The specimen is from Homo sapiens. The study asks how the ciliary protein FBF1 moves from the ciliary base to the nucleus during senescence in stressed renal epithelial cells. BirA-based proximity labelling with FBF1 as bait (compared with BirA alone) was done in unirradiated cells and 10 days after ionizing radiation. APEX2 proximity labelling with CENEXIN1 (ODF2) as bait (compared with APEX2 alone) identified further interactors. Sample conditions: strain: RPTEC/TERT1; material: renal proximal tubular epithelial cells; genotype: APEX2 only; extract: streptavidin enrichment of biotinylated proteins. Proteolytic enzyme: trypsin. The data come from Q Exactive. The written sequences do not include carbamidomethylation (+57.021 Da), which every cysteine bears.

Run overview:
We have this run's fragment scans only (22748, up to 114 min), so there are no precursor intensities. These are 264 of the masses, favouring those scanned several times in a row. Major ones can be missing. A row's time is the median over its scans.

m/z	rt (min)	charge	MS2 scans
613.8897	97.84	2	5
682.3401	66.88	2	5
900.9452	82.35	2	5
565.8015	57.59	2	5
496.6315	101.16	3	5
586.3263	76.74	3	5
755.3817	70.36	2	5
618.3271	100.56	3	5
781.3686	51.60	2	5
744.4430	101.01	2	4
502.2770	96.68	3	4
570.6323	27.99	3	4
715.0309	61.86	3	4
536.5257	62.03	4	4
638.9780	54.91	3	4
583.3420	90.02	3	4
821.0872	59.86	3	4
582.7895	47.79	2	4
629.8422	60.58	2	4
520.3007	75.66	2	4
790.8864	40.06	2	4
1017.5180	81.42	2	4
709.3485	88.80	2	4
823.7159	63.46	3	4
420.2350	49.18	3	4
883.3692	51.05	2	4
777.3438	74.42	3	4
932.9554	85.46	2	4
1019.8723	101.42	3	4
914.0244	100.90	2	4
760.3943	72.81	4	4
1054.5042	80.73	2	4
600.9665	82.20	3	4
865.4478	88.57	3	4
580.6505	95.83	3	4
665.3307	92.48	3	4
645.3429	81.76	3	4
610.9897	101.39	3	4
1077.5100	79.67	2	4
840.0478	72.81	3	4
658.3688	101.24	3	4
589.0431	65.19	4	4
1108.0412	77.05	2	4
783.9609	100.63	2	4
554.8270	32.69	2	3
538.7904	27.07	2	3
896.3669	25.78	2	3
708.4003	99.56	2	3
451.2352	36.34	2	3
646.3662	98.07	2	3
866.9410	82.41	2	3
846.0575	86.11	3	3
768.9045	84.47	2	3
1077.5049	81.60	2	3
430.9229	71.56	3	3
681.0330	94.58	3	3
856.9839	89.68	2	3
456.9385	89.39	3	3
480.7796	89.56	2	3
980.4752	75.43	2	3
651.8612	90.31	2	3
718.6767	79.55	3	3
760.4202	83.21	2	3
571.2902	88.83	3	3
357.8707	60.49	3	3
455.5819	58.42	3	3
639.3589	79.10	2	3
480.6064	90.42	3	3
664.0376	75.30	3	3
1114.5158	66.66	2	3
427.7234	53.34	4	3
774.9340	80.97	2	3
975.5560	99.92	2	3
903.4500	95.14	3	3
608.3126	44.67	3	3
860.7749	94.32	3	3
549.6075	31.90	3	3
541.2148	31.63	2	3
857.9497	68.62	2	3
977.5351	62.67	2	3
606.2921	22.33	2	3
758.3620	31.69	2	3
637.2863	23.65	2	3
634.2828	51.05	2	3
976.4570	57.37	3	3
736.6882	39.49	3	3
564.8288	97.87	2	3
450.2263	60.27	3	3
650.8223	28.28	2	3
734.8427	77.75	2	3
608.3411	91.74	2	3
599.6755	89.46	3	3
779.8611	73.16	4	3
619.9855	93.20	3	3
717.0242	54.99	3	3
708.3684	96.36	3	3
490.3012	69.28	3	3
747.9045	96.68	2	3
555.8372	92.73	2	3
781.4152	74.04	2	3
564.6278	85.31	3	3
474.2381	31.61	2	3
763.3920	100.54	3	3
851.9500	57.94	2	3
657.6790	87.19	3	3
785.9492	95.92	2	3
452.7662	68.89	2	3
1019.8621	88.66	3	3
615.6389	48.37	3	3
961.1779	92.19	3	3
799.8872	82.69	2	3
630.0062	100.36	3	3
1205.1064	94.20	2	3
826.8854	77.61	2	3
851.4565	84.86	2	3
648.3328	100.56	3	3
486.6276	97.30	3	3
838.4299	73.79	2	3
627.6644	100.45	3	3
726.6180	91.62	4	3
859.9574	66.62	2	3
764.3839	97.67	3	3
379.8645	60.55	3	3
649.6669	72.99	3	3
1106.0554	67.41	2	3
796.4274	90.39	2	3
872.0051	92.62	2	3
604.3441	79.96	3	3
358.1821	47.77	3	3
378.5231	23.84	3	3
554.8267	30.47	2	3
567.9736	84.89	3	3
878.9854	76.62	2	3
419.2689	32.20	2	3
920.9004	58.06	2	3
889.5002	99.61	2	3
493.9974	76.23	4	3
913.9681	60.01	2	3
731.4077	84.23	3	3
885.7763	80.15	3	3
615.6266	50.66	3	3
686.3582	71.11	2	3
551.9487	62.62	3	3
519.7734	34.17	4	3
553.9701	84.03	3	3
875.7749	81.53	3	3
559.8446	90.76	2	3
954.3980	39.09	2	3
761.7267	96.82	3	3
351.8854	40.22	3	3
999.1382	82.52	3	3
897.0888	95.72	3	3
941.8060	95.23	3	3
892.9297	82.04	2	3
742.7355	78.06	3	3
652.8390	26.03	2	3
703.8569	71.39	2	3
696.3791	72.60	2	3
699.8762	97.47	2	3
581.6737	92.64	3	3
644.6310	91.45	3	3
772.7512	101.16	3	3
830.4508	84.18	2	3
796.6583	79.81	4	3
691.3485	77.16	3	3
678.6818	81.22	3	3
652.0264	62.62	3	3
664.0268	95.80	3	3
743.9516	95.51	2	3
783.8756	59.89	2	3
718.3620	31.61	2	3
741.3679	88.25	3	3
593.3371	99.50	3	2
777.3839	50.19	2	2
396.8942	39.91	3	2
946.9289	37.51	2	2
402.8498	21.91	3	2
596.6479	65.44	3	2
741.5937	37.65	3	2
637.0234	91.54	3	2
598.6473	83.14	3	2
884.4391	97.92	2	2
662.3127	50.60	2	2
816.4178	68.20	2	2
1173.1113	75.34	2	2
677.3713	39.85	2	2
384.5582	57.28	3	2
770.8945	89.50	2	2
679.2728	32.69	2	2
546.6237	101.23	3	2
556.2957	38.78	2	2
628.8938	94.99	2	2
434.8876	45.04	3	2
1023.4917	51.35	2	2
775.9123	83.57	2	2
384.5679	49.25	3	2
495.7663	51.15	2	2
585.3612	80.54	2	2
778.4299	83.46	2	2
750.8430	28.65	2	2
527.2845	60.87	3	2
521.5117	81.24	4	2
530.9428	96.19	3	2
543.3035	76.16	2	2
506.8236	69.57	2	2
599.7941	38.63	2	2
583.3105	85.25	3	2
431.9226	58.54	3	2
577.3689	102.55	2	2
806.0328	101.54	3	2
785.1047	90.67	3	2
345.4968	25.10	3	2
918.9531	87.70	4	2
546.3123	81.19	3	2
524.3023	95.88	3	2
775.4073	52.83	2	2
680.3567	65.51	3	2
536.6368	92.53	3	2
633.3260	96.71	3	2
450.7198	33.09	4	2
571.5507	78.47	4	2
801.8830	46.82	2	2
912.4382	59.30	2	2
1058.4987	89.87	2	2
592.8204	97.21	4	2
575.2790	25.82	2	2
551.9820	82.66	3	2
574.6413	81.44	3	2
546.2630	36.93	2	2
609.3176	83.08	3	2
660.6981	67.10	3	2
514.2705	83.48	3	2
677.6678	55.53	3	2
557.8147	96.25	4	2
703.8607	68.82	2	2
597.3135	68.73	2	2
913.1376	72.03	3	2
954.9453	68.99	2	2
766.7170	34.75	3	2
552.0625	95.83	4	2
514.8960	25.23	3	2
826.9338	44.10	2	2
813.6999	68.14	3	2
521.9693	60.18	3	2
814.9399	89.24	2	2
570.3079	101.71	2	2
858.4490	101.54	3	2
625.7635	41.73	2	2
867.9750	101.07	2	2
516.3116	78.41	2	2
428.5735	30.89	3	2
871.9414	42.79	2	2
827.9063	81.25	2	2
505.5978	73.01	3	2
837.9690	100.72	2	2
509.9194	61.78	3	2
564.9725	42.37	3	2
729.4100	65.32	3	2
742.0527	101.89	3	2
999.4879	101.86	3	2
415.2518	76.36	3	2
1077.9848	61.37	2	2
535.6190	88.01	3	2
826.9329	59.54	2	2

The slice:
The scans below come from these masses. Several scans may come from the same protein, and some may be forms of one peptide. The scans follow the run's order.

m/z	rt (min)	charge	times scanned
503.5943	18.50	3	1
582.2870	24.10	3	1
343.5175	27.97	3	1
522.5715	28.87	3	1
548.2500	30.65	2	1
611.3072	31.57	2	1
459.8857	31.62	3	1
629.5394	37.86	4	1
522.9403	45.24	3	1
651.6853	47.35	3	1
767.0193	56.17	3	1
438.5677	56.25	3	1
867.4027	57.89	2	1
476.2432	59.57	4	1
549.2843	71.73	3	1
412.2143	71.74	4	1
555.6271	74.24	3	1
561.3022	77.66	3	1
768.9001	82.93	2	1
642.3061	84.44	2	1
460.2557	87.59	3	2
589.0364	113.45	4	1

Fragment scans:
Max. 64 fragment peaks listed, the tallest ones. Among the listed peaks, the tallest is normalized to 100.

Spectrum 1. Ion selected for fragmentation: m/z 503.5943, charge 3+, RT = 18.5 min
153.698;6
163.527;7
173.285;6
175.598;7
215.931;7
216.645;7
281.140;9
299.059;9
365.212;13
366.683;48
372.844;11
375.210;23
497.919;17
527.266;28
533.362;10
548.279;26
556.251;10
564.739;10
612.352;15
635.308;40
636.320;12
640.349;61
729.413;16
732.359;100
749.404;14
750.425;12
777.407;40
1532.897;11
Putative peptide: RQNQLHPSSAQSR
Reliability: 90%
Other candidates: none found
Protein: Adenomatous polyposis coli protein (APC, P25054)
What each peak is:
153.698;6 ?
163.527;7 ?
173.285;6 ?
175.598;7 ?
215.931;7 ?
216.645;7 ?
281.140;9 ?
299.059;9 ?
365.212;13 ?
366.683;48 y7^2+
372.844;11 ?
375.210;23 ?
497.919;17 parent-NH3^3+
527.266;28 b4
533.362;10 ?
548.279;26 y5
556.251;10 ?
564.739;10 ?
612.352;15 a5
635.308;40 y6
636.320;12 ?
640.349;61 b5
729.413;16 ?
732.359;100 y7
749.404;14 ?
750.425;12 ?
777.407;40 b6
1532.897;11 ?

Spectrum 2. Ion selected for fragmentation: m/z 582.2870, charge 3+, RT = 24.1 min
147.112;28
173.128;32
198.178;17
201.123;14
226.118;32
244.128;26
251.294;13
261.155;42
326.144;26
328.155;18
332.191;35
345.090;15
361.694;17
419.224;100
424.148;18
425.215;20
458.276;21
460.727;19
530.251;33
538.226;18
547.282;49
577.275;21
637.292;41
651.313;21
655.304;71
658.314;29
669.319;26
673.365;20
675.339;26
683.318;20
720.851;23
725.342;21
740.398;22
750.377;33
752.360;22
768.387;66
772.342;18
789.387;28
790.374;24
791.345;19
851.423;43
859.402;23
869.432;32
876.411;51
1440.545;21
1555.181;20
Putative peptide: VTSHTELTSNQQSANK
Reliability: 99%
Other candidates: none found
Protein: Adenomatous polyposis coli protein (APC, P25054)
What each peak is:
147.112;28 y1
173.128;32 a2
198.178;17 ?
201.123;14 b2
226.118;32 ?
244.128;26 y2-NH3
251.294;13 ?
261.155;42 y2
326.144;26 internal-TSH
328.155;18 b6^2+
332.191;35 y3
345.090;15 ?
361.694;17 ?
419.224;100 y4
424.148;18 ?
425.215;20 b4
458.276;21 ?
460.727;19 ?
530.251;33 y5-NH3
538.226;18 ?
547.282;49 y5
577.275;21 ?
637.292;41 b6-H2O
651.313;21 ?
655.304;71 b6
658.314;29 y6-NH3
669.319;26 ?
673.365;20 ?
675.339;26 y6
683.318;20 ?
720.851;23 ?
725.342;21 ?
740.398;22 ?
750.377;33 b7-H2O
752.360;22 ?
768.387;66 b7
772.342;18 ?
789.387;28 y7
790.374;24 ?
791.345;19 ?
851.423;43 b8-H2O
859.402;23 ?
869.432;32 b8
876.411;51 y8
1440.545;21 ?
1555.181;20 ?

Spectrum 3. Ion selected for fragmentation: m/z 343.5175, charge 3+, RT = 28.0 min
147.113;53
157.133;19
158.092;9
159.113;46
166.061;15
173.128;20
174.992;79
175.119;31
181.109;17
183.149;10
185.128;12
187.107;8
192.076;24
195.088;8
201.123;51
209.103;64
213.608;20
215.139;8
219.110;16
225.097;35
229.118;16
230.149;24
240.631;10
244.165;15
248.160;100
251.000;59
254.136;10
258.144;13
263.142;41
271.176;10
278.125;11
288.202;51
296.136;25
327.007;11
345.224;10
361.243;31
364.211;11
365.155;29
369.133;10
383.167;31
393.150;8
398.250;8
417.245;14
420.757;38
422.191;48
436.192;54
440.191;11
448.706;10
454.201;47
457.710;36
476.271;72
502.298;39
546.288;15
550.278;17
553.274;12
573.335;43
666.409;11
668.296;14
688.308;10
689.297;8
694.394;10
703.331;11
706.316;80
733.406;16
Putative peptide: ASHSAVDITK
Reliability: 98%
Other candidates: none found
Protein: Gephyrin (GPHN, Q9NQX3)
What each peak is:
147.113;53 y1
157.133;19 ?
158.092;9 ?
159.113;46 ?
166.061;15 ?
173.128;20 ?
174.992;79 ?
175.119;31 ?
181.109;17 ?
183.149;10 ?
185.128;12 ?
187.107;8 ?
192.076;24 ?
195.088;8 ?
201.123;51 ?
209.103;64 ?
213.608;20 ?
215.139;8 ?
219.110;16 ?
225.097;35 ?
229.118;16 ?
230.149;24 y2-H2O
240.631;10 ?
244.165;15 ?
248.160;100 y2
251.000;59 ?
254.136;10 ?
258.144;13 internal-SAV
263.142;41 ?
271.176;10 ?
278.125;11 b3-H2O
288.202;51 ?
296.136;25 b3
327.007;11 ?
345.224;10 ?
361.243;31 y3
364.211;11 ?
365.155;29 b4-H2O
369.133;10 ?
383.167;31 b4
393.150;8 ?
398.250;8 ?
417.245;14 ?
420.757;38 ?
422.191;48 ?
436.192;54 b5-H2O
440.191;11 ?
448.706;10 ?
454.201;47 b5
457.710;36 ?
476.271;72 y4
502.298;39 ?
546.288;15 ?
550.278;17 ?
553.274;12 b6
573.335;43 ?
666.409;11 ?
668.296;14 b7
688.308;10 ?
689.297;8 ?
694.394;10 ?
703.331;11 ?
706.316;80 ?
733.406;16 y7

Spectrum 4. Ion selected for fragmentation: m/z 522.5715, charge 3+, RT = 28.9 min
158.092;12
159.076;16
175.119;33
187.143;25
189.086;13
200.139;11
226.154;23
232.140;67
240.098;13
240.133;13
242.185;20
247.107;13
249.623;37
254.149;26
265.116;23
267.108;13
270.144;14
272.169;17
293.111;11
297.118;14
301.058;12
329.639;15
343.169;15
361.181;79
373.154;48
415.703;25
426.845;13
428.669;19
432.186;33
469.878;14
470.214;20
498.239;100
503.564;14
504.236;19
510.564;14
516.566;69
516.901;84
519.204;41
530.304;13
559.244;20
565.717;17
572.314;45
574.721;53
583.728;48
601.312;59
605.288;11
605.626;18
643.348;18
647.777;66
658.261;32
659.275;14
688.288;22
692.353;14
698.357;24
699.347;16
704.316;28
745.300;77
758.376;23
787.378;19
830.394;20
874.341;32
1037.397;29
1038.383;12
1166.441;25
Putative peptide: GTLKEYESCHEGR
Reliability: 99%
Other candidates: none found
Protein: TNF receptor-associated factor 2 (TRAF2, Q12933)
What each peak is:
158.092;12 y1-NH3
159.076;16 b2
175.119;33 y1
187.143;25 ?
189.086;13 ?
200.139;11 ?
226.154;23 ?
232.140;67 y2
240.098;13 ?
240.133;13 ?
242.185;20 internal-LK
247.107;13 ?
249.623;37 y4^2+
254.149;26 b3-H2O
265.116;23 internal-EY-CO
267.108;13 internal-HE
270.144;14 ?
272.169;17 ?
293.111;11 internal-EY
297.118;14 ?
301.058;12 ?
329.639;15 y5^2+
343.169;15 y3-H2O
361.181;79 y3
373.154;48 y6^2+
415.703;25 ?
426.845;13 ?
428.669;19 y7-H2O^2+
432.186;33 y10^3+
469.878;14 y11^3+
470.214;20 y11^3+ isotope
498.239;100 y4
503.564;14 y12^3+
504.236;19 ?
510.564;14 ?
516.566;69 parent-H2O^3+
516.901;84 parent-NH3^3+
519.204;41 y8^2+
530.304;13 ?
559.244;20 ?
565.717;17 ?
572.314;45 ?
574.721;53 y9-H2O^2+
583.728;48 y9^2+
601.312;59 ?
605.288;11 ?
605.626;18 ?
643.348;18 ?
647.777;66 y10^2+
658.261;32 y5
659.275;14 b11-NH3^2+
688.288;22 ?
692.353;14 b6
698.357;24 ?
699.347;16 ?
704.316;28 y11^2+
745.300;77 y6
758.376;23 ?
787.378;19 ?
830.394;20 ?
874.341;32 y7
1037.397;29 y8
1038.383;12 ?
1166.441;25 y9

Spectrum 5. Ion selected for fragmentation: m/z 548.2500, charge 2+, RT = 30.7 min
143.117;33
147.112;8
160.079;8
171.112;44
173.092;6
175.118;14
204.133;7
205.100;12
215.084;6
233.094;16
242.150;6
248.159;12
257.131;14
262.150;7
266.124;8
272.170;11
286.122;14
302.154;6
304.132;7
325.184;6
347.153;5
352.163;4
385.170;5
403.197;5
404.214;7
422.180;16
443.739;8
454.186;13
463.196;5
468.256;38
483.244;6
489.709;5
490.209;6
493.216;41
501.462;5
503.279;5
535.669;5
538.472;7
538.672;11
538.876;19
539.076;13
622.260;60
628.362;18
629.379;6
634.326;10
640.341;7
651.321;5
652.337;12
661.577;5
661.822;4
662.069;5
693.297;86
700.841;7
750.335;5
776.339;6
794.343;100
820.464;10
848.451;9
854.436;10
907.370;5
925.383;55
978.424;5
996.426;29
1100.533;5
Putative peptide: VAMTAEACSR
Reliability: 99%
Other candidates: none found
Protein: TNF receptor-associated factor 2 (TRAF2, Q12933)
What each peak is:
143.117;33 a2
147.112;8 ?
160.079;8 ?
171.112;44 b2
173.092;6 internal-TA
175.118;14 y1
204.133;7 ?
205.100;12 internal-MT-CO
215.084;6 internal-MT-H2O
233.094;16 internal-MT
242.150;6 ?
248.159;12 ?
257.131;14 ?
262.150;7 y2
266.124;8 ?
272.170;11 ?
286.122;14 internal-AMT-H2O
302.154;6 b3
304.132;7 internal-AMT
325.184;6 ?
347.153;5 y6^2+
352.163;4 ?
385.170;5 ?
403.197;5 b4
404.214;7 ?
422.180;16 y3
443.739;8 ?
454.186;13 y8-H2O^2+
463.196;5 y8^2+
468.256;38 ?
483.244;6 ?
489.709;5 y9-H2O^2+
490.209;6 ?
493.216;41 y4
501.462;5 ?
503.279;5 ?
535.669;5 ?
538.472;7 ?
538.672;11 ?
538.876;19 ?
539.076;13 ?
622.260;60 y5
628.362;18 ?
629.379;6 ?
634.326;10 ?
640.341;7 ?
651.321;5 ?
652.337;12 ?
661.577;5 ?
661.822;4 ?
662.069;5 ?
693.297;86 y6
700.841;7 ?
750.335;5 ?
776.339;6 y7-H2O
794.343;100 y7
820.464;10 ?
848.451;9 ?
854.436;10 ?
907.370;5 y8-H2O
925.383;55 y8
978.424;5 ?
996.426;29 y9
1100.533;5 ?
Likely also present: LQDVHVAEGK, charge 2, m/z 548.29; its peaks: y1 147.112, y2 204.133, b2 242.150, y4 404.214, y5 503.279, y6 640.341, y8 854.436

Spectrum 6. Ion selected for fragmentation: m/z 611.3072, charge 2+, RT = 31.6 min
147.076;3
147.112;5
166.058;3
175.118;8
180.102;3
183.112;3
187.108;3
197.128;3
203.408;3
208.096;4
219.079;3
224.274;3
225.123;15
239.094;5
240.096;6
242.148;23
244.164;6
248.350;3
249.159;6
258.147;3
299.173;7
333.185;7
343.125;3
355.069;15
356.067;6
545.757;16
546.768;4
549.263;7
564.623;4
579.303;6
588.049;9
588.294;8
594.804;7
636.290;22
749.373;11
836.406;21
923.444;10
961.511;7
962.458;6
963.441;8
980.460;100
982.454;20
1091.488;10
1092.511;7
Putative peptide: LQGSSLSSESAR
Reliability: 99%
Other candidates: none found
Protein: Adenomatous polyposis coli protein (APC, P25054)
What each peak is:
147.076;3 ?
147.112;5 ?
166.058;3 ?
175.118;8 y1
180.102;3 ?
183.112;3 ?
187.108;3 ?
197.128;3 ?
203.408;3 ?
208.096;4 ?
219.079;3 ?
224.274;3 ?
225.123;15 b2-NH3
239.094;5 ?
240.096;6 ?
242.148;23 b2
244.164;6 ?
248.350;3 ?
249.159;6 ?
258.147;3 ?
299.173;7 b3
333.185;7 y3
343.125;3 ?
355.069;15 ?
356.067;6 ?
545.757;16 y11-H2O^2+
546.768;4 ?
549.263;7 y5
564.623;4 ?
579.303;6 ?
588.049;9 ?
588.294;8 ?
594.804;7 ?
636.290;22 y6
749.373;11 y7
836.406;21 y8
923.444;10 y9
961.511;7 ?
962.458;6 y10-H2O
963.441;8 y10-NH3
980.460;100 y10
982.454;20 ?
1091.488;10 y11-NH3
1092.511;7 ?

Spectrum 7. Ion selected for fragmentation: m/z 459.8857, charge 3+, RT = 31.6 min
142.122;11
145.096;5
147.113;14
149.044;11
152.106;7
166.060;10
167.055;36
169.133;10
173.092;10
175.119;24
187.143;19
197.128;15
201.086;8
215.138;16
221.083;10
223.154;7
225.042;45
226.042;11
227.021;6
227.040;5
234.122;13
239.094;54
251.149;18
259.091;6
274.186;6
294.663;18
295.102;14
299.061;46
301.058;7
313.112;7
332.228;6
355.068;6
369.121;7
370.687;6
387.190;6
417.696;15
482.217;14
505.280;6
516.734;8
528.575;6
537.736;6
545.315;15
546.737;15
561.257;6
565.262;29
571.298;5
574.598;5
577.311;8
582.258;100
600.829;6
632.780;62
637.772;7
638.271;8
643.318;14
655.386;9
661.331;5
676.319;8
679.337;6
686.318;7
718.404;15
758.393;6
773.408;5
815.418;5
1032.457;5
Putative peptide: LTAEEMDEQRR
Reliability: 99%
Other candidates: none found
Protein: Ras GTPase-activating-like protein IQGAP3 (IQGAP3, Q86VI3)
What each peak is:
142.122;11 ?
145.096;5 ?
147.113;14 ?
149.044;11 ?
152.106;7 ?
166.060;10 ?
167.055;36 ?
169.133;10 ?
173.092;10 ?
175.119;24 y1
187.143;19 a2
197.128;15 b2-H2O
201.086;8 ?
215.138;16 b2
221.083;10 ?
223.154;7 ?
225.042;45 ?
226.042;11 ?
227.021;6 ?
227.040;5 ?
234.122;13 ?
239.094;54 ?
251.149;18 ?
259.091;6 ?
274.186;6 ?
294.663;18 y4^2+
295.102;14 ?
299.061;46 ?
301.058;7 ?
313.112;7 ?
332.228;6 ?
355.068;6 ?
369.121;7 ?
370.687;6 ?
387.190;6 ?
417.696;15 y6^2+
482.217;14 y7^2+
505.280;6 ?
516.734;8 ?
528.575;6 ?
537.736;6 y8-H2O^2+
545.315;15 ?
546.737;15 y8^2+
561.257;6 ?
565.262;29 ?
571.298;5 y4-NH3
574.598;5 ?
577.311;8 ?
582.258;100 y9^2+
600.829;6 ?
632.780;62 y10^2+
637.772;7 ?
638.271;8 ?
643.318;14 ?
655.386;9 ?
661.331;5 ?
676.319;8 ?
679.337;6 ?
686.318;7 y5-NH3
718.404;15 ?
758.393;6 ?
773.408;5 ?
815.418;5 ?
1032.457;5 ?

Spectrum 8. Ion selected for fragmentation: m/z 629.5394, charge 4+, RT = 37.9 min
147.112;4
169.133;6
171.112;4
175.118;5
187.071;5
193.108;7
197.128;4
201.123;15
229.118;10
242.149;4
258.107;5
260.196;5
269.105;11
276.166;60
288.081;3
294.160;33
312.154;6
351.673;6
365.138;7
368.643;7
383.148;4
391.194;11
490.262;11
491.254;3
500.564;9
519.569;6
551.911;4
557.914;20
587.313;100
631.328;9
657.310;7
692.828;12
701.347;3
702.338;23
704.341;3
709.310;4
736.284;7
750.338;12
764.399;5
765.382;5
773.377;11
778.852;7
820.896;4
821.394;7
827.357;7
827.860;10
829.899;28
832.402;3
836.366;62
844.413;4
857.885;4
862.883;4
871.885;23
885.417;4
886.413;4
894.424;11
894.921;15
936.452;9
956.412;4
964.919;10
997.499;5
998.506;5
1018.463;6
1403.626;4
Putative peptide: HMNHSEPRPGLGADGDAADPVDTR
Reliability: 99%
Other candidates: none found
Protein: Protein FAM193A (FAM193A, P78312)
What each peak is:
147.112;4 ?
169.133;6 internal-PV-CO
171.112;4 internal-GL
175.118;5 y1
187.071;5 internal-AD
193.108;7 ?
197.128;4 internal-PV
201.123;15 ?
229.118;10 ?
242.149;4 internal-LGA
258.107;5 internal-DAA
260.196;5 ?
269.105;11 b2
276.166;60 y2
288.081;3 internal-DGD
294.160;33 y5^2+
312.154;6 internal-DPV
351.673;6 y6^2+
365.138;7 b3-H2O
368.643;7 b6^2+
383.148;4 b3
391.194;11 y3
490.262;11 y4
491.254;3 ?
500.564;9 b14^3+
519.569;6 b15^3+
551.911;4 ?
557.914;20 b16^3+
587.313;100 y5
631.328;9 ?
657.310;7 b12^2+
692.828;12 b13^2+
701.347;3 ?
702.338;23 y6
704.341;3 ?
709.310;4 ?
736.284;7 b6
750.338;12 b14^2+
764.399;5 ?
765.382;5 ?
773.377;11 y7
778.852;7 b15^2+
820.896;4 ?
821.394;7 ?
827.357;7 b16-H2O^2+
827.860;10 b16-NH3^2+
829.899;28 ?
832.402;3 ?
836.366;62 b16^2+
844.413;4 y8
857.885;4 ?
862.883;4 b17-H2O^2+
871.885;23 b17^2+
885.417;4 ?
886.413;4 ?
894.424;11 ?
894.921;15 ?
936.452;9 ?
956.412;4 ?
964.919;10 b19^2+
997.499;5 ?
998.506;5 ?
1018.463;6 ?
1403.626;4 ?

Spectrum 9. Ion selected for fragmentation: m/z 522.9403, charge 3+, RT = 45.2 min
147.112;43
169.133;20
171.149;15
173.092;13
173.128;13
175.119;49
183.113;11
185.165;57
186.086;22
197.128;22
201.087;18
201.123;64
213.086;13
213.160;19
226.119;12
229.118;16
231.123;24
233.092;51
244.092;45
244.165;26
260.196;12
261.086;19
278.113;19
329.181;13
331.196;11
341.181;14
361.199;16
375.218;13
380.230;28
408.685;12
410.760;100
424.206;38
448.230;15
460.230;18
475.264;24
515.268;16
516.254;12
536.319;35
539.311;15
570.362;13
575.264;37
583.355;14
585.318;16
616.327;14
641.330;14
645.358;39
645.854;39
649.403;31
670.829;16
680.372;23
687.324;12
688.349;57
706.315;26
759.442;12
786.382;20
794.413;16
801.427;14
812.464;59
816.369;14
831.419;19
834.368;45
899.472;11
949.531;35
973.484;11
Putative peptide: YNPDKHYIYVVR
Reliability: 99%
Other candidates: none found
Protein: Phosphatidylinositol 4-phosphate 3-kinase C2 domain-containing subunit alpha (PIK3C2A, O00443)
What each peak is:
147.112;43 ?
169.133;20 ?
171.149;15 ?
173.092;13 ?
173.128;13 ?
175.119;49 y1
183.113;11 ?
185.165;57 ?
186.086;22 ?
197.128;22 ?
201.087;18 ?
201.123;64 ?
213.086;13 ?
213.160;19 ?
226.119;12 ?
229.118;16 ?
231.123;24 ?
233.092;51 ?
244.092;45 ?
244.165;26 ?
260.196;12 ?
261.086;19 b2-NH3
278.113;19 b2
329.181;13 ?
331.196;11 ?
341.181;14 internal-PDK
361.199;16 ?
375.218;13 ?
380.230;28 ?
408.685;12 ?
410.760;100 ?
424.206;38 ?
448.230;15 ?
460.230;18 ?
475.264;24 y7^2+
515.268;16 ?
516.254;12 b8^2+
536.319;35 y4
539.311;15 y8^2+
570.362;13 ?
575.264;37 ?
583.355;14 ?
585.318;16 ?
616.327;14 ?
641.330;14 ?
645.358;39 y10^2+
645.854;39 y10^2+ isotope
649.403;31 y5
670.829;16 ?
680.372;23 ?
687.324;12 ?
688.349;57 b11-NH3^2+
706.315;26 ?
759.442;12 ?
786.382;20 ?
794.413;16 ?
801.427;14 ?
812.464;59 y6
816.369;14 ?
831.419;19 ?
834.368;45 ?
899.472;11 ?
949.531;35 y7
973.484;11 ?

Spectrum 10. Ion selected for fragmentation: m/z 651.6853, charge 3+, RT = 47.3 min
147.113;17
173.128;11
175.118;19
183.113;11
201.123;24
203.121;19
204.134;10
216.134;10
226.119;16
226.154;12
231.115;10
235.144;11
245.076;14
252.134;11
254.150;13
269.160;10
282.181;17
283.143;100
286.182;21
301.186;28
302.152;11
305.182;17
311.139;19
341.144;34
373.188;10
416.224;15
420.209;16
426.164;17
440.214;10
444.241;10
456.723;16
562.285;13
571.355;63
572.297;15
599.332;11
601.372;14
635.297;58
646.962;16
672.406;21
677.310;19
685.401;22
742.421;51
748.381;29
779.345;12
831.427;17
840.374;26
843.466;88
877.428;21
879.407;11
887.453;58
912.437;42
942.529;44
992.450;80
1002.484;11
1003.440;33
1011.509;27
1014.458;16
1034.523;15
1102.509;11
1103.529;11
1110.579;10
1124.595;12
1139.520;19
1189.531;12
Putative peptide: SKVEQPQDVVTGNPTVVR
Reliability: 99%
Other candidates: none found
Protein: Ras GTPase-activating-like protein IQGAP3 (IQGAP3, Q86VI3)
What each peak is:
147.113;17 ?
173.128;11 ?
175.118;19 y1
183.113;11 ?
201.123;24 ?
203.121;19 ?
204.134;10 ?
216.134;10 b2
226.119;16 ?
226.154;12 ?
231.115;10 ?
235.144;11 ?
245.076;14 ?
252.134;11 ?
254.150;13 ?
269.160;10 ?
282.181;17 ?
283.143;100 ?
286.182;21 y5^2+
301.186;28 ?
302.152;11 ?
305.182;17 ?
311.139;19 ?
341.144;34 internal-PQD
373.188;10 ?
416.224;15 ?
420.209;16 ?
426.164;17 ?
440.214;10 internal-PQDV
444.241;10 b4
456.723;16 b8^2+
562.285;13 ?
571.355;63 y5
572.297;15 b5
599.332;11 ?
601.372;14 ?
635.297;58 ?
646.962;16 ?
672.406;21 ?
677.310;19 ?
685.401;22 y6
742.421;51 y7
748.381;29 ?
779.345;12 ?
831.427;17 b16-H2O^2+
840.374;26 ?
843.466;88 y8
877.428;21 ?
879.407;11 ?
887.453;58 ?
912.437;42 b8
942.529;44 y9
992.450;80 ?
1002.484;11 ?
1003.440;33 ?
1011.509;27 b9
1014.458;16 ?
1034.523;15 ?
1102.509;11 ?
1103.529;11 ?
1110.579;10 b10
1124.595;12 ?
1139.520;19 ?
1189.531;12 ?
Likely also present: YFDEISQDTGK, charge 2, m/z 651.79; its peaks: y1 147.113, y2 204.134, y3 305.182, b2 311.139, y4 420.209, b3 426.164, y6 635.297, y7 748.381, y8 877.428, y9 992.450, y10 1139.520

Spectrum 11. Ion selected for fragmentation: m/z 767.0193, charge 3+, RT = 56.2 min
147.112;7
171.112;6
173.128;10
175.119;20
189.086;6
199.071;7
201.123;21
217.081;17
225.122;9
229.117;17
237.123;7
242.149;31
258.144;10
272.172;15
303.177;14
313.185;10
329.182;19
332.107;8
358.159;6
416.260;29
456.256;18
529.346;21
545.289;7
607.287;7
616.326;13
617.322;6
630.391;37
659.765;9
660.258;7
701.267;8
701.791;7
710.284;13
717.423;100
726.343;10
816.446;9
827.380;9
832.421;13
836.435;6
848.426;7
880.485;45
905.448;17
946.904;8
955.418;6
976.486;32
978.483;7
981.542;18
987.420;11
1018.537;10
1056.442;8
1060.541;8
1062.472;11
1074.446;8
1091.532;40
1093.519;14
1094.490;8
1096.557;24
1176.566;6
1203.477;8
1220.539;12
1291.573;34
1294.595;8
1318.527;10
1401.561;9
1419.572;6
Putative peptide: LGTTTHDTCSEDTYSTLLQR
Reliability: 99%
Other candidates: none found
Protein: Protein FAM193A (FAM193A, P78312)
What each peak is:
147.112;7 ?
171.112;6 b2
173.128;10 ?
175.119;20 y1
189.086;6 internal-ST
199.071;7 internal-DT-H2O
201.123;21 ?
217.081;17 internal-DT
225.122;9 ?
229.117;17 ?
237.123;7 ?
242.149;31 internal-LQ
258.144;10 ?
272.172;15 ?
303.177;14 y2
313.185;10 ?
329.182;19 ?
332.107;8 internal-SED
358.159;6 ?
416.260;29 y3
456.256;18 ?
529.346;21 y4
545.289;7 ?
607.287;7 ?
616.326;13 ?
617.322;6 ?
630.391;37 y5
659.765;9 b12^2+
660.258;7 ?
701.267;8 ?
701.791;7 ?
710.284;13 b13^2+
717.423;100 y6
726.343;10 b7
816.446;9 ?
827.380;9 b8
832.421;13 ?
836.435;6 ?
848.426;7 ?
880.485;45 y7
905.448;17 ?
946.904;8 ?
955.418;6 y16-NH3^2+
976.486;32 ?
978.483;7 ?
981.542;18 y8
987.420;11 b9
1018.537;10 ?
1056.442;8 b10-H2O
1060.541;8 ?
1062.472;11 ?
1074.446;8 b10
1091.532;40 ?
1093.519;14 ?
1094.490;8 ?
1096.557;24 y9
1176.566;6 ?
1203.477;8 b11
1220.539;12 ?
1291.573;34 ?
1294.595;8 ?
1318.527;10 b12
1401.561;9 b13-H2O
1419.572;6 b13

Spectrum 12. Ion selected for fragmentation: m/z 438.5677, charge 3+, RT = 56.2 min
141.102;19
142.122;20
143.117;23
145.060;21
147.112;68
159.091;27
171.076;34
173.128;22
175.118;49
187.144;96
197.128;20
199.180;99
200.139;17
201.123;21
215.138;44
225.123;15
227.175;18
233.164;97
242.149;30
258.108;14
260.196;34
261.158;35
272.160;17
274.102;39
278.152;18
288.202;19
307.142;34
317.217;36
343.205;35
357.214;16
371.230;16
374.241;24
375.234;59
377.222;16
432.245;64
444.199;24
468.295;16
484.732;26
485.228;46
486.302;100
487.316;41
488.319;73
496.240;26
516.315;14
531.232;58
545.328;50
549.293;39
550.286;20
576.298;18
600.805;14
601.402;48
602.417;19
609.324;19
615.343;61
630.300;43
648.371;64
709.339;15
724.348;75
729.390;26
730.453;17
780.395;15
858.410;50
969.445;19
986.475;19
Putative peptide: ITLQEVVSHCK
Reliability: 99%
Other candidates: none found
Protein: Ras GTPase-activating-like protein IQGAP3 (IQGAP3, Q86VI3)
What each peak is:
141.102;19 ?
142.122;20 ?
143.117;23 ?
145.060;21 ?
147.112;68 y1
159.091;27 ?
171.076;34 ?
173.128;22 ?
175.118;49 ?
187.144;96 a2
197.128;20 b2-H2O
199.180;99 ?
200.139;17 ?
201.123;21 ?
215.138;44 b2
225.123;15 ?
227.175;18 ?
233.164;97 ?
242.149;30 ?
258.108;14 ?
260.196;34 ?
261.158;35 ?
272.160;17 ?
274.102;39 ?
278.152;18 ?
288.202;19 ?
307.142;34 y2
317.217;36 ?
343.205;35 ?
357.214;16 ?
371.230;16 ?
374.241;24 ?
375.234;59 ?
377.222;16 ?
432.245;64 ?
444.199;24 y3
468.295;16 ?
484.732;26 y8-H2O^2+
485.228;46 y8-NH3^2+
486.302;100 ?
487.316;41 ?
488.319;73 ?
496.240;26 ?
516.315;14 ?
531.232;58 y4
545.328;50 ?
549.293;39 ?
550.286;20 ?
576.298;18 ?
600.805;14 y10^2+
601.402;48 ?
602.417;19 ?
609.324;19 ?
615.343;61 ?
630.300;43 y5
648.371;64 ?
709.339;15 ?
724.348;75 ?
729.390;26 ?
730.453;17 ?
780.395;15 ?
858.410;50 y7
969.445;19 y8-NH3
986.475;19 y8

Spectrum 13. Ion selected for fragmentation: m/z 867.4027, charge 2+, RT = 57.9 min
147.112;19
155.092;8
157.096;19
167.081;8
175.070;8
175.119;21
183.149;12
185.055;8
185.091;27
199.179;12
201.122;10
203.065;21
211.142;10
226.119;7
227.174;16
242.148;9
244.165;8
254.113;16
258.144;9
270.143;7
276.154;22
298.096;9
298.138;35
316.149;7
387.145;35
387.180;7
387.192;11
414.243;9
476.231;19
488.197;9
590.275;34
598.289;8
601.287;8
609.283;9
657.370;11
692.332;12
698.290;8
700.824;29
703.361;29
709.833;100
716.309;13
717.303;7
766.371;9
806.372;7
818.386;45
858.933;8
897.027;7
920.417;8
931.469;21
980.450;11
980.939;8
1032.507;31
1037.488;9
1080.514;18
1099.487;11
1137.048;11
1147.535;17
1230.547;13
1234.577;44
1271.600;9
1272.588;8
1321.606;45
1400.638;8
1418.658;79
Putative peptide: DSLPSSDTLDLNAEEK
Reliability: 90%
Other candidates: none found
Protein: [F-actin]-monooxygenase MICAL3 (MICAL3, Q7RTP6)
What each peak is:
147.112;19 y1
155.092;8 ?
157.096;19 internal-PS-CO
167.081;8 internal-PS-H2O
175.070;8 a2
175.119;21 ?
183.149;12 internal-LP-CO
185.055;8 b2-H2O
185.091;27 internal-PS
199.179;12 ?
201.122;10 internal-SL
203.065;21 b2
211.142;10 internal-LP
226.119;7 ?
227.174;16 ?
242.148;9 ?
244.165;8 ?
254.113;16 ?
258.144;9 y2-H2O
270.143;7 ?
276.154;22 y2
298.096;9 ?
298.138;35 b3-H2O
316.149;7 b3
387.145;35 ?
387.180;7 ?
387.192;11 ?
414.243;9 ?
476.231;19 y4
488.197;9 internal-PSSDT
590.275;34 y5
598.289;8 ?
601.287;8 ?
609.283;9 y11-NH3^2+
657.370;11 ?
692.332;12 ?
698.290;8 ?
700.824;29 y13-H2O^2+
703.361;29 y6
709.833;100 y13^2+
716.309;13 ?
717.303;7 ?
766.371;9 y14^2+
806.372;7 ?
818.386;45 y7
858.933;8 ?
897.027;7 ?
920.417;8 ?
931.469;21 y8
980.450;11 ?
980.939;8 ?
1032.507;31 y9
1037.488;9 ?
1080.514;18 ?
1099.487;11 ?
1137.048;11 ?
1147.535;17 y10
1230.547;13 ?
1234.577;44 y11
1271.600;9 ?
1272.588;8 ?
1321.606;45 y12
1400.638;8 y13-H2O
1418.658;79 y13

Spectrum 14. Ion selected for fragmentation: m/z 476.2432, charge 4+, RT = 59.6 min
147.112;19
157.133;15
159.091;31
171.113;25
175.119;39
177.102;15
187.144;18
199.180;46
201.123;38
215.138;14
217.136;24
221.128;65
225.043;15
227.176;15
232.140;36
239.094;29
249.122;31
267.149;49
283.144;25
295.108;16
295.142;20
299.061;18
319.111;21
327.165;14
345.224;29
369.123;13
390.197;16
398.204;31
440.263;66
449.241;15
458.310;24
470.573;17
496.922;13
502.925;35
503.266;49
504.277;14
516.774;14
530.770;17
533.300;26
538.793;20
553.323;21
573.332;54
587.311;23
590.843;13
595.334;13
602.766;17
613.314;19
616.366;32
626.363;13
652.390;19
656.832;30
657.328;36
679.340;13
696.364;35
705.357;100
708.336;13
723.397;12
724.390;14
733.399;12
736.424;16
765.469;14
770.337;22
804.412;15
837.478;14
Putative peptide: FFTPPSCWPRPEKPR
Reliability: 99%
Other candidates: none found
Protein: [F-actin]-monooxygenase MICAL3 (MICAL3, Q7RTP6)
What each peak is:
147.112;19 ?
157.133;15 ?
159.091;31 imm W
171.113;25 ?
175.119;39 y1
177.102;15 ?
187.144;18 ?
199.180;46 ?
201.123;38 ?
215.138;14 ?
217.136;24 ?
221.128;65 ?
225.043;15 ?
227.176;15 ?
232.140;36 ?
239.094;29 ?
249.122;31 ?
267.149;49 a2
283.144;25 ?
295.108;16 ?
295.142;20 b2
299.061;18 ?
319.111;21 ?
327.165;14 ?
345.224;29 ?
369.123;13 ?
390.197;16 ?
398.204;31 ?
440.263;66 y7^2+
449.241;15 ?
458.310;24 ?
470.573;17 y11^3+
496.922;13 ?
502.925;35 y12^3+
503.266;49 ?
504.277;14 ?
516.774;14 ?
530.770;17 ?
533.300;26 y8^2+
538.793;20 ?
553.323;21 ?
573.332;54 ?
587.311;23 ?
590.843;13 ?
595.334;13 ?
602.766;17 ?
613.314;19 y9^2+
616.366;32 ?
626.363;13 y5
652.390;19 ?
656.832;30 y10^2+
657.328;36 y10^2+ isotope
679.340;13 ?
696.364;35 ?
705.357;100 y11^2+
708.336;13 ?
723.397;12 ?
724.390;14 ?
733.399;12 ?
736.424;16 ?
765.469;14 ?
770.337;22 ?
804.412;15 y13^2+
837.478;14 ?

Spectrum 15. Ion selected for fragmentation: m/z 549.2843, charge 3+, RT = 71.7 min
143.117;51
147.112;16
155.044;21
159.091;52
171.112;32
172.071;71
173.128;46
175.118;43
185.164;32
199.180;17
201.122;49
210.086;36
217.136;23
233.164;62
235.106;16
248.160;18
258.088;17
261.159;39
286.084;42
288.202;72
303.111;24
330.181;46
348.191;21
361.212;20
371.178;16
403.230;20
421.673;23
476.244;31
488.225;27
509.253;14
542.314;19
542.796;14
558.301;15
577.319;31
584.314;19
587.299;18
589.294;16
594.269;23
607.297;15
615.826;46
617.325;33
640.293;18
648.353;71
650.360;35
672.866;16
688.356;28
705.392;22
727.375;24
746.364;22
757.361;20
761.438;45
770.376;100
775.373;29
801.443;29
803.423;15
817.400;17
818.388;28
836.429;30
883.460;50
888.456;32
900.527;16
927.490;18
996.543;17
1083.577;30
Putative peptide: GNMLFSLIGEGHKDK
Reliability: 99%
Other candidates: none found
Protein: NHL repeat-containing protein 2 (NHLRC2, Q8NBF2)
What each peak is:
143.117;51 ?
147.112;16 y1
155.044;21 b2-NH3
159.091;52 ?
171.112;32 ?
172.071;71 b2
173.128;46 ?
175.118;43 ?
185.164;32 ?
199.180;17 ?
201.122;49 ?
210.086;36 ?
217.136;23 ?
233.164;62 ?
235.106;16 ?
248.160;18 ?
258.088;17 ?
261.159;39 ?
286.084;42 b3-NH3
288.202;72 ?
303.111;24 b3
330.181;46 internal-LFS-H2O
348.191;21 internal-LFS
361.212;20 ?
371.178;16 ?
403.230;20 ?
421.673;23 ?
476.244;31 ?
488.225;27 ?
509.253;14 ?
542.314;19 ?
542.796;14 ?
558.301;15 ?
577.319;31 ?
584.314;19 y5
587.299;18 ?
589.294;16 ?
594.269;23 ?
607.297;15 ?
615.826;46 y11^2+
617.325;33 ?
640.293;18 ?
648.353;71 ?
650.360;35 ?
672.866;16 ?
688.356;28 ?
705.392;22 ?
727.375;24 ?
746.364;22 ?
757.361;20 ?
761.438;45 ?
770.376;100 y7
775.373;29 ?
801.443;29 ?
803.423;15 ?
817.400;17 ?
818.388;28 ?
836.429;30 ?
883.460;50 y8
888.456;32 ?
900.527;16 ?
927.490;18 ?
996.543;17 y9
1083.577;30 y10

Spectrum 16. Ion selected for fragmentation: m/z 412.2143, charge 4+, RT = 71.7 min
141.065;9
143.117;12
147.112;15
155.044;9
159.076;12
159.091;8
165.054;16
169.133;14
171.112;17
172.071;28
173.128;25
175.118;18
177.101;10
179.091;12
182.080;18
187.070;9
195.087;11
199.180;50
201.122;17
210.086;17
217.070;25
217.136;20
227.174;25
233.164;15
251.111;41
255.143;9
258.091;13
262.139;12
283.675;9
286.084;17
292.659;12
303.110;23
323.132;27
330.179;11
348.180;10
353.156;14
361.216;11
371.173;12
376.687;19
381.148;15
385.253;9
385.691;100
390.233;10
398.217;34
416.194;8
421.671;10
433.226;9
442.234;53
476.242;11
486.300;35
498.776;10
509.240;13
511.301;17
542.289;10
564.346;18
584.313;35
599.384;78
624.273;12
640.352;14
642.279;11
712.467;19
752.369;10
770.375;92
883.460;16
Same neutral mass as scan 15, at another charge and at about the same time. Recurring here: that scan's b2, b3, y1, y5, y7 and y8.
Putative peptide: GNMLFSLIGEGHKDK
Reliability: 99%
Other candidates: none found
Protein: NHL repeat-containing protein 2 (NHLRC2, Q8NBF2)
What each peak is:
141.065;9 ?
143.117;12 ?
147.112;15 y1
155.044;9 b2-NH3
159.076;12 ?
159.091;8 ?
165.054;16 ?
169.133;14 ?
171.112;17 ?
172.071;28 b2
173.128;25 ?
175.118;18 ?
177.101;10 ?
179.091;12 ?
182.080;18 ?
187.070;9 ?
195.087;11 ?
199.180;50 ?
201.122;17 ?
210.086;17 ?
217.070;25 ?
217.136;20 ?
227.174;25 ?
233.164;15 ?
251.111;41 ?
255.143;9 y4-H2O^2+
258.091;13 ?
262.139;12 y2
283.675;9 ?
286.084;17 b3-NH3
292.659;12 y5^2+
303.110;23 b3
323.132;27 ?
330.179;11 ?
348.180;10 y6-H2O^2+
353.156;14 ?
361.216;11 ?
371.173;12 ?
376.687;19 y7-H2O^2+
381.148;15 internal-GEGH
385.253;9 ?
385.691;100 y7^2+
390.233;10 y3
398.217;34 ?
416.194;8 b4
421.671;10 ?
433.226;9 y8-H2O^2+
442.234;53 y8^2+
476.242;11 ?
486.300;35 ?
498.776;10 y9^2+
509.240;13 ?
511.301;17 ?
542.289;10 y10^2+
564.346;18 ?
584.313;35 y5
599.384;78 ?
624.273;12 ?
640.352;14 ?
642.279;11 ?
712.467;19 ?
752.369;10 y7-H2O
770.375;92 y7
883.460;16 y8

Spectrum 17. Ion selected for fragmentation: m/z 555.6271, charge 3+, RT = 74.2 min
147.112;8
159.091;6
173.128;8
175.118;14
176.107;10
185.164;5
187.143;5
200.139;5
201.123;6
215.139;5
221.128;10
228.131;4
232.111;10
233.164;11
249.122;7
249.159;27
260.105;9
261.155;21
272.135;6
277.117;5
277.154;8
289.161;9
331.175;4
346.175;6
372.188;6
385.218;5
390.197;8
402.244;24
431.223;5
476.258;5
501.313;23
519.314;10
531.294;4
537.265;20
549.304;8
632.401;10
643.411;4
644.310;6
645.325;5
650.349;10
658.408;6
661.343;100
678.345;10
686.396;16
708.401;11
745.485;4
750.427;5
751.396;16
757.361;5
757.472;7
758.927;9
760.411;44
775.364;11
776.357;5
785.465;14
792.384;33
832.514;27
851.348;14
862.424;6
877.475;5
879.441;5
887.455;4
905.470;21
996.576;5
Putative peptide: KTATFENIVCVLNR
Reliability: 90%
Other candidates: none found
Protein: TNF receptor-associated factor 2 (TRAF2, Q12933)
What each peak is:
147.112;8 ?
159.091;6 ?
173.128;8 ?
175.118;14 y1
176.107;10 ?
185.164;5 ?
187.143;5 ?
200.139;5 ?
201.123;6 ?
215.139;5 ?
221.128;10 internal-TF-CO
228.131;4 ?
232.111;10 internal-VC-CO
233.164;11 ?
249.122;7 internal-TF
249.159;27 ?
260.105;9 internal-VC
261.155;21 ?
272.135;6 y2-NH3
277.117;5 internal-FE
277.154;8 ?
289.161;9 y2
331.175;4 y5^2+
346.175;6 ?
372.188;6 ?
385.218;5 y3-NH3
390.197;8 ?
402.244;24 y3
431.223;5 ?
476.258;5 ?
501.313;23 y4
519.314;10 ?
531.294;4 b5-H2O
537.265;20 ?
549.304;8 b5
632.401;10 ?
643.411;4 ?
644.310;6 y5-NH3
645.325;5 ?
650.349;10 a6
658.408;6 ?
661.343;100 y5
678.345;10 b6
686.396;16 ?
708.401;11 ?
745.485;4 ?
750.427;5 ?
751.396;16 ?
757.361;5 ?
757.472;7 ?
758.927;9 ?
760.411;44 y6
775.364;11 b7-NH3
776.357;5 ?
785.465;14 ?
792.384;33 b7
832.514;27 ?
851.348;14 ?
862.424;6 ?
877.475;5 a8
879.441;5 ?
887.455;4 b8-H2O
905.470;21 b8
996.576;5 ?

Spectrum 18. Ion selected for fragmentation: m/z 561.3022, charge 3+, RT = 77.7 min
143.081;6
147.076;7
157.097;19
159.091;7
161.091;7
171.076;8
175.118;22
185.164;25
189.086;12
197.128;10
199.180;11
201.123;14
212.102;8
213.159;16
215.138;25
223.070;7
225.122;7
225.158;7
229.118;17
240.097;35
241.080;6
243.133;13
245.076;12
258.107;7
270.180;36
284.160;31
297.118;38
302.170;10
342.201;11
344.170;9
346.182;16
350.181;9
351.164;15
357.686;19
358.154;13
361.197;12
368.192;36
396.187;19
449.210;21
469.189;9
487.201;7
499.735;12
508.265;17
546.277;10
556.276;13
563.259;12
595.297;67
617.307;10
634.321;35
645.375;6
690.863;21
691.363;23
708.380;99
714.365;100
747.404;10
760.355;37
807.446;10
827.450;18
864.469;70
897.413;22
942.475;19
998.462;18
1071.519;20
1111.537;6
Putative peptide: GVLVEIEDLPASHFR
Reliability: 99%
Other candidates: none found
Protein: Ras GTPase-activating-like protein IQGAP3 (IQGAP3, Q86VI3)
What each peak is:
143.081;6 ?
147.076;7 ?
157.097;19 b2
159.091;7 ?
161.091;7 ?
171.076;8 ?
175.118;22 y1
185.164;25 ?
189.086;12 ?
197.128;10 ?
199.180;11 ?
201.123;14 ?
212.102;8 ?
213.159;16 ?
215.138;25 ?
223.070;7 ?
225.122;7 ?
225.158;7 ?
229.118;17 ?
240.097;35 ?
241.080;6 ?
243.133;13 ?
245.076;12 ?
258.107;7 ?
270.180;36 b3
284.160;31 ?
297.118;38 ?
302.170;10 ?
342.201;11 internal-LVE
344.170;9 ?
346.182;16 ?
350.181;9 ?
351.164;15 ?
357.686;19 y6^2+
358.154;13 ?
361.197;12 ?
368.192;36 ?
396.187;19 ?
449.210;21 ?
469.189;9 ?
487.201;7 internal-EIED
499.735;12 ?
508.265;17 ?
546.277;10 y4
556.276;13 ?
563.259;12 ?
595.297;67 ?
617.307;10 y5
634.321;35 ?
645.375;6 ?
690.863;21 ?
691.363;23 ?
708.380;99 ?
714.365;100 y6
747.404;10 ?
760.355;37 ?
807.446;10 ?
827.450;18 y7
864.469;70 ?
897.413;22 ?
942.475;19 y8
998.462;18 ?
1071.519;20 y9
1111.537;6 ?
Likely also present: EQGVLSFWR, charge 2, m/z 561.29; its peaks: b2 258.107, y2 361.197, y3 508.265, y4 595.297, y5 708.380, y6 807.446, y7 864.469

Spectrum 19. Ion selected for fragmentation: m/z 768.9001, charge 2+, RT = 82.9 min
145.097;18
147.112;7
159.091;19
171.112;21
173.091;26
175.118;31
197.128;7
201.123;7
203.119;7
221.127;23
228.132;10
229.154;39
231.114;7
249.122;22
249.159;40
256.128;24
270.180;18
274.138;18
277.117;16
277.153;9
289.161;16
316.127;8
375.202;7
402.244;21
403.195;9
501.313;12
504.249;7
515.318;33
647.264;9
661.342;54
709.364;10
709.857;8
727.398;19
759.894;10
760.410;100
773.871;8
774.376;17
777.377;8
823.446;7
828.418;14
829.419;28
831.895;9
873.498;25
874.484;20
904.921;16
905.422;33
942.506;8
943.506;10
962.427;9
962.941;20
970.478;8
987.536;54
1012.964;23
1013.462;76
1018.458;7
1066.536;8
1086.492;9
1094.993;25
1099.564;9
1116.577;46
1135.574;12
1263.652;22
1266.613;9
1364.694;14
Against scan 17, the neutral mass is about 128.07 Da lighter. The peaks in common include that scan's y1, y2, y3, y4, y5 and y6.
Putative peptide: TATFENIVCVLNR
Reliability: 90%
Other candidates: none found
Protein: TNF receptor-associated factor 2 (TRAF2, Q12933)
What each peak is:
145.097;18 a2
147.112;7 ?
159.091;19 ?
171.112;21 ?
173.091;26 b2
175.118;31 y1
197.128;7 ?
201.123;7 ?
203.119;7 ?
221.127;23 internal-TF-CO
228.132;10 internal-NI
229.154;39 ?
231.114;7 internal-TF-H2O
249.122;22 internal-TF
249.159;40 ?
256.128;24 b3-H2O
270.180;18 ?
274.138;18 b3
277.117;16 internal-FE
277.153;9 ?
289.161;16 y2
316.127;8 ?
375.202;7 ?
402.244;21 y3
403.195;9 b4-H2O
501.313;12 y4
504.249;7 ?
515.318;33 ?
647.264;9 b6-NH3
661.342;54 y5
709.364;10 y12-H2O^2+
709.857;8 y12-NH3^2+
727.398;19 ?
759.894;10 parent-H2O^2+
760.410;100 y6
773.871;8 ?
774.376;17 ?
777.377;8 b7
823.446;7 ?
828.418;14 ?
829.419;28 ?
831.895;9 ?
873.498;25 y7
874.484;20 ?
904.921;16 ?
905.422;33 ?
942.506;8 ?
943.506;10 ?
962.427;9 ?
962.941;20 ?
970.478;8 ?
987.536;54 y8
1012.964;23 ?
1013.462;76 ?
1018.458;7 b9-H2O
1066.536;8 ?
1086.492;9 ?
1094.993;25 ?
1099.564;9 ?
1116.577;46 y9
1135.574;12 ?
1263.652;22 y10
1266.613;9 ?
1364.694;14 y11

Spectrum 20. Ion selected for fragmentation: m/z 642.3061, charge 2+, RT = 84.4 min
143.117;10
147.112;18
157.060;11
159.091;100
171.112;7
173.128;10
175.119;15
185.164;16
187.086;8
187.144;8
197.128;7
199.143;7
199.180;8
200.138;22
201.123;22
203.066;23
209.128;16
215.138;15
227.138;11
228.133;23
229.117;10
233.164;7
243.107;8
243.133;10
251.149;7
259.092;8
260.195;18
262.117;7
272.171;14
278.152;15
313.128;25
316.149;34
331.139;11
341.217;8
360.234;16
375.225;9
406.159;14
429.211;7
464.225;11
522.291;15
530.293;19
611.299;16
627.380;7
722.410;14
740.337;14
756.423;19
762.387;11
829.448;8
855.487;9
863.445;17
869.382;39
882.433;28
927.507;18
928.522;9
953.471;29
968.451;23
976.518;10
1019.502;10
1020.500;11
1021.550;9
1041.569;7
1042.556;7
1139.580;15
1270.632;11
Putative peptide: SDLVEEFWMK
Reliability: 90%
Other candidates: none found
Protein: [F-actin]-monooxygenase MICAL3 (MICAL3, Q7RTP6)
What each peak is:
143.117;10 ?
147.112;18 y1
157.060;11 ?
159.091;100 imm W
171.112;7 ?
173.128;10 ?
175.119;15 ?
185.164;16 ?
187.086;8 ?
187.144;8 ?
197.128;7 ?
199.143;7 ?
199.180;8 ?
200.138;22 ?
201.123;22 ?
203.066;23 b2
209.128;16 ?
215.138;15 ?
227.138;11 ?
228.133;23 ?
229.117;10 ?
233.164;7 ?
243.107;8 ?
243.133;10 ?
251.149;7 ?
259.092;8 ?
260.195;18 ?
262.117;7 ?
272.171;14 ?
278.152;15 y2
313.128;25 ?
316.149;34 b3
331.139;11 ?
341.217;8 ?
360.234;16 ?
375.225;9 ?
406.159;14 internal-EEF
429.211;7 ?
464.225;11 ?
522.291;15 ?
530.293;19 ?
611.299;16 y4
627.380;7 ?
722.410;14 ?
740.337;14 y5
756.423;19 ?
762.387;11 ?
829.448;8 ?
855.487;9 ?
863.445;17 ?
869.382;39 y6
882.433;28 ?
927.507;18 ?
928.522;9 ?
953.471;29 ?
968.451;23 y7
976.518;10 ?
1019.502;10 ?
1020.500;11 ?
1021.550;9 ?
1041.569;7 ?
1042.556;7 ?
1139.580;15 ?
1270.632;11 ?

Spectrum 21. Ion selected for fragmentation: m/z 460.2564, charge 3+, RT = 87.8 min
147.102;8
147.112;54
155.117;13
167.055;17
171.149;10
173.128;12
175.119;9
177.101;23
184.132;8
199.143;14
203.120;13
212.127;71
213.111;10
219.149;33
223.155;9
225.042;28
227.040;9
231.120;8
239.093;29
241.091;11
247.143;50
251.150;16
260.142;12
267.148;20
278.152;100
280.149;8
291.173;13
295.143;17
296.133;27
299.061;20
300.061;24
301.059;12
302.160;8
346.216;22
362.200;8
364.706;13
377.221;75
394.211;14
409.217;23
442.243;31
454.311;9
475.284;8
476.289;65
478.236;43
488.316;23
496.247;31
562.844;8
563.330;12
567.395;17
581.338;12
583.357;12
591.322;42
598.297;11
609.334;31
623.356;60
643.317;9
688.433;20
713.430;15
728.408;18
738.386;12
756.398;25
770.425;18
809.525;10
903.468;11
Putative peptide: GTHLSLFFVVMK
Reliability: 99%
Other candidates: none found
Protein: TNF receptor-associated factor 2 (TRAF2, Q12933)
What each peak is:
147.102;8 ?
147.112;54 y1
155.117;13 ?
167.055;17 ?
171.149;10 internal-VV-CO
173.128;12 ?
175.119;9 ?
177.101;23 ?
184.132;8 ?
199.143;14 internal-VV
203.120;13 ?
212.127;71 ?
213.111;10 ?
219.149;33 internal-FV-CO
223.155;9 internal-HL-CO
225.042;28 ?
227.040;9 ?
231.120;8 ?
239.093;29 ?
241.091;11 ?
247.143;50 internal-FV
251.150;16 internal-HL
260.142;12 y2-H2O
267.148;20 internal-FF-CO
278.152;100 y2
280.149;8 ?
291.173;13 ?
295.143;17 internal-FF
296.133;27 b3
299.061;20 ?
300.061;24 ?
301.059;12 ?
302.160;8 ?
346.216;22 ?
362.200;8 ?
364.706;13 ?
377.221;75 y3
394.211;14 internal-FFV
409.217;23 b4
442.243;31 ?
454.311;9 ?
475.284;8 ?
476.289;65 y4
478.236;43 b5-H2O
488.316;23 ?
496.247;31 b5
562.844;8 ?
563.330;12 ?
567.395;17 ?
581.338;12 a6
583.357;12 ?
591.322;42 b6-H2O
598.297;11 ?
609.334;31 b6
623.356;60 y5
643.317;9 ?
688.433;20 ?
713.430;15 ?
728.408;18 a7
738.386;12 b7-H2O
756.398;25 b7
770.425;18 y6
809.525;10 ?
903.468;11 b8

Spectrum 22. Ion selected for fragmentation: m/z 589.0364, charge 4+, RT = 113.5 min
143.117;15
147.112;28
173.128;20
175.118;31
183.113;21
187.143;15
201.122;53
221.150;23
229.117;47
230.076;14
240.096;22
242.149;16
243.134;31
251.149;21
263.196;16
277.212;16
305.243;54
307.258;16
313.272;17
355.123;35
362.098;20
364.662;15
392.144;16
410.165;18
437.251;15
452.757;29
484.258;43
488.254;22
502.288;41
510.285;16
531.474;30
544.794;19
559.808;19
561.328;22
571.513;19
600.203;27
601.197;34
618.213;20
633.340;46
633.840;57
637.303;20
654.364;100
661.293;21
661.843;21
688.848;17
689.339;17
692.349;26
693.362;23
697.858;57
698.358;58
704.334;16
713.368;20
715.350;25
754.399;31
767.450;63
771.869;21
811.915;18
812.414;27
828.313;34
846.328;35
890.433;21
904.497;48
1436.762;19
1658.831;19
Putative peptide: QQDMDLDIEFDVHLGIAHTR
Reliability: 99%
Other candidates: none found
Protein: Glutamine--fructose-6-phosphate aminotransferase [isomerizing] 1 (GFPT1, Q06210)
What each peak is:
143.117;15 ?
147.112;28 ?
173.128;20 ?
175.118;31 y1
183.113;21 ?
187.143;15 ?
201.122;53 internal-DL-CO
221.150;23 ?
229.117;47 internal-DL
230.076;14 ?
240.096;22 b2-NH3
242.149;16 internal-GIA
243.134;31 internal-IE
251.149;21 internal-HL
263.196;16 ?
277.212;16 ?
305.243;54 ?
307.258;16 ?
313.272;17 ?
355.123;35 b3-NH3
362.098;20 internal-DMD
364.662;15 ?
392.144;16 internal-EFD
410.165;18 ?
437.251;15 ?
452.757;29 y8^2+
484.258;43 y4
488.254;22 ?
502.288;41 y9^2+
510.285;16 ?
531.474;30 ?
544.794;19 ?
559.808;19 y10^2+
561.328;22 ?
571.513;19 ?
600.203;27 b5-H2O
601.197;34 b5-NH3
618.213;20 b5
633.340;46 y11^2+
633.840;57 y11^2+ isotope
637.303;20 ?
654.364;100 y6
661.293;21 ?
661.843;21 ?
688.848;17 y12-H2O^2+
689.339;17 y12-NH3^2+
692.349;26 ?
693.362;23 ?
697.858;57 y12^2+
698.358;58 y12^2+ isotope
704.334;16 ?
713.368;20 ?
715.350;25 ?
754.399;31 y13^2+
767.450;63 y7
771.869;21 ?
811.915;18 y14^2+
812.414;27 y14^2+ isotope
828.313;34 b7-H2O
846.328;35 b7
890.433;21 ?
904.497;48 y8
1436.762;19 ?
1658.831;19 ?

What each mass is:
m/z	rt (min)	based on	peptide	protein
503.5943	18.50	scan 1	RQNQLHPSSAQSR	APC
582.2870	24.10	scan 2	VTSHTELTSNQQSANK	APC
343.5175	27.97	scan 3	ASHSAVDITK	GPHN
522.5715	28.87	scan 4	GTLKEYESCHEGR	TRAF2
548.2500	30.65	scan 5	VAMTAEACSR	TRAF2
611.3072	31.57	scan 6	LQGSSLSSESAR	APC
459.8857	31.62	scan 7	LTAEEMDEQRR	IQGAP3
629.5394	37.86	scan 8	HMNHSEPRPGLGADGDAADPVDTR	FAM193A
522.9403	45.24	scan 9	YNPDKHYIYVVR	PIK3C2A
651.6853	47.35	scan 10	SKVEQPQDVVTGNPTVVR	IQGAP3
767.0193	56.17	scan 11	LGTTTHDTCSEDTYSTLLQR	FAM193A
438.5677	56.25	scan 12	ITLQEVVSHCK	IQGAP3
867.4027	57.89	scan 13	DSLPSSDTLDLNAEEK	MICAL3
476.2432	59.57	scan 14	FFTPPSCWPRPEKPR	MICAL3
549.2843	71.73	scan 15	GNMLFSLIGEGHKDK	NHLRC2
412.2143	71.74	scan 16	GNMLFSLIGEGHKDK	NHLRC2
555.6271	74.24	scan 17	KTATFENIVCVLNR	TRAF2
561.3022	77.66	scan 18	GVLVEIEDLPASHFR	IQGAP3
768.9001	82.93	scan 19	TATFENIVCVLNR	TRAF2
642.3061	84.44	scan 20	SDLVEEFWMK	MICAL3
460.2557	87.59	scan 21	GTHLSLFFVVMK	TRAF2
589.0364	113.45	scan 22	QQDMDLDIEFDVHLGIAHTR	GFPT1

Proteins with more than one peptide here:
- Scans 1, 2 and 6: 3 peptides of Adenomatous polyposis coli protein (APC, P25054). These scans cover residues 1227-1239, 1337-1348 and 1894-1909 of its 2843 residues.
- Scans 4, 5, 17, 19 and 21: 5 peptides of TNF receptor-associated factor 2 (TRAF2, Q12933). These scans cover residues 116-128, 278-291, 296-305 and 404-415 of its 501 residues.
- Scans 7, 10, 12 and 18: 4 peptides of Ras GTPase-activating-like protein IQGAP3 (IQGAP3, Q86VI3). These scans cover residues 16-26, 910-920, 1020-1037 and 1546-1560 of its 1631 residues.
- Scans 8 and 11: 2 peptides of Protein FAM193A (FAM193A, P78312). These scans cover residues 98-117 and 989-1012 of its 1265 residues.
- Scans 13, 14 and 20: 3 peptides of [F-actin]-monooxygenase MICAL3 (MICAL3, Q7RTP6). These scans cover residues 625-640, 1321-1330 and 1543-1557 of its 2002 residues.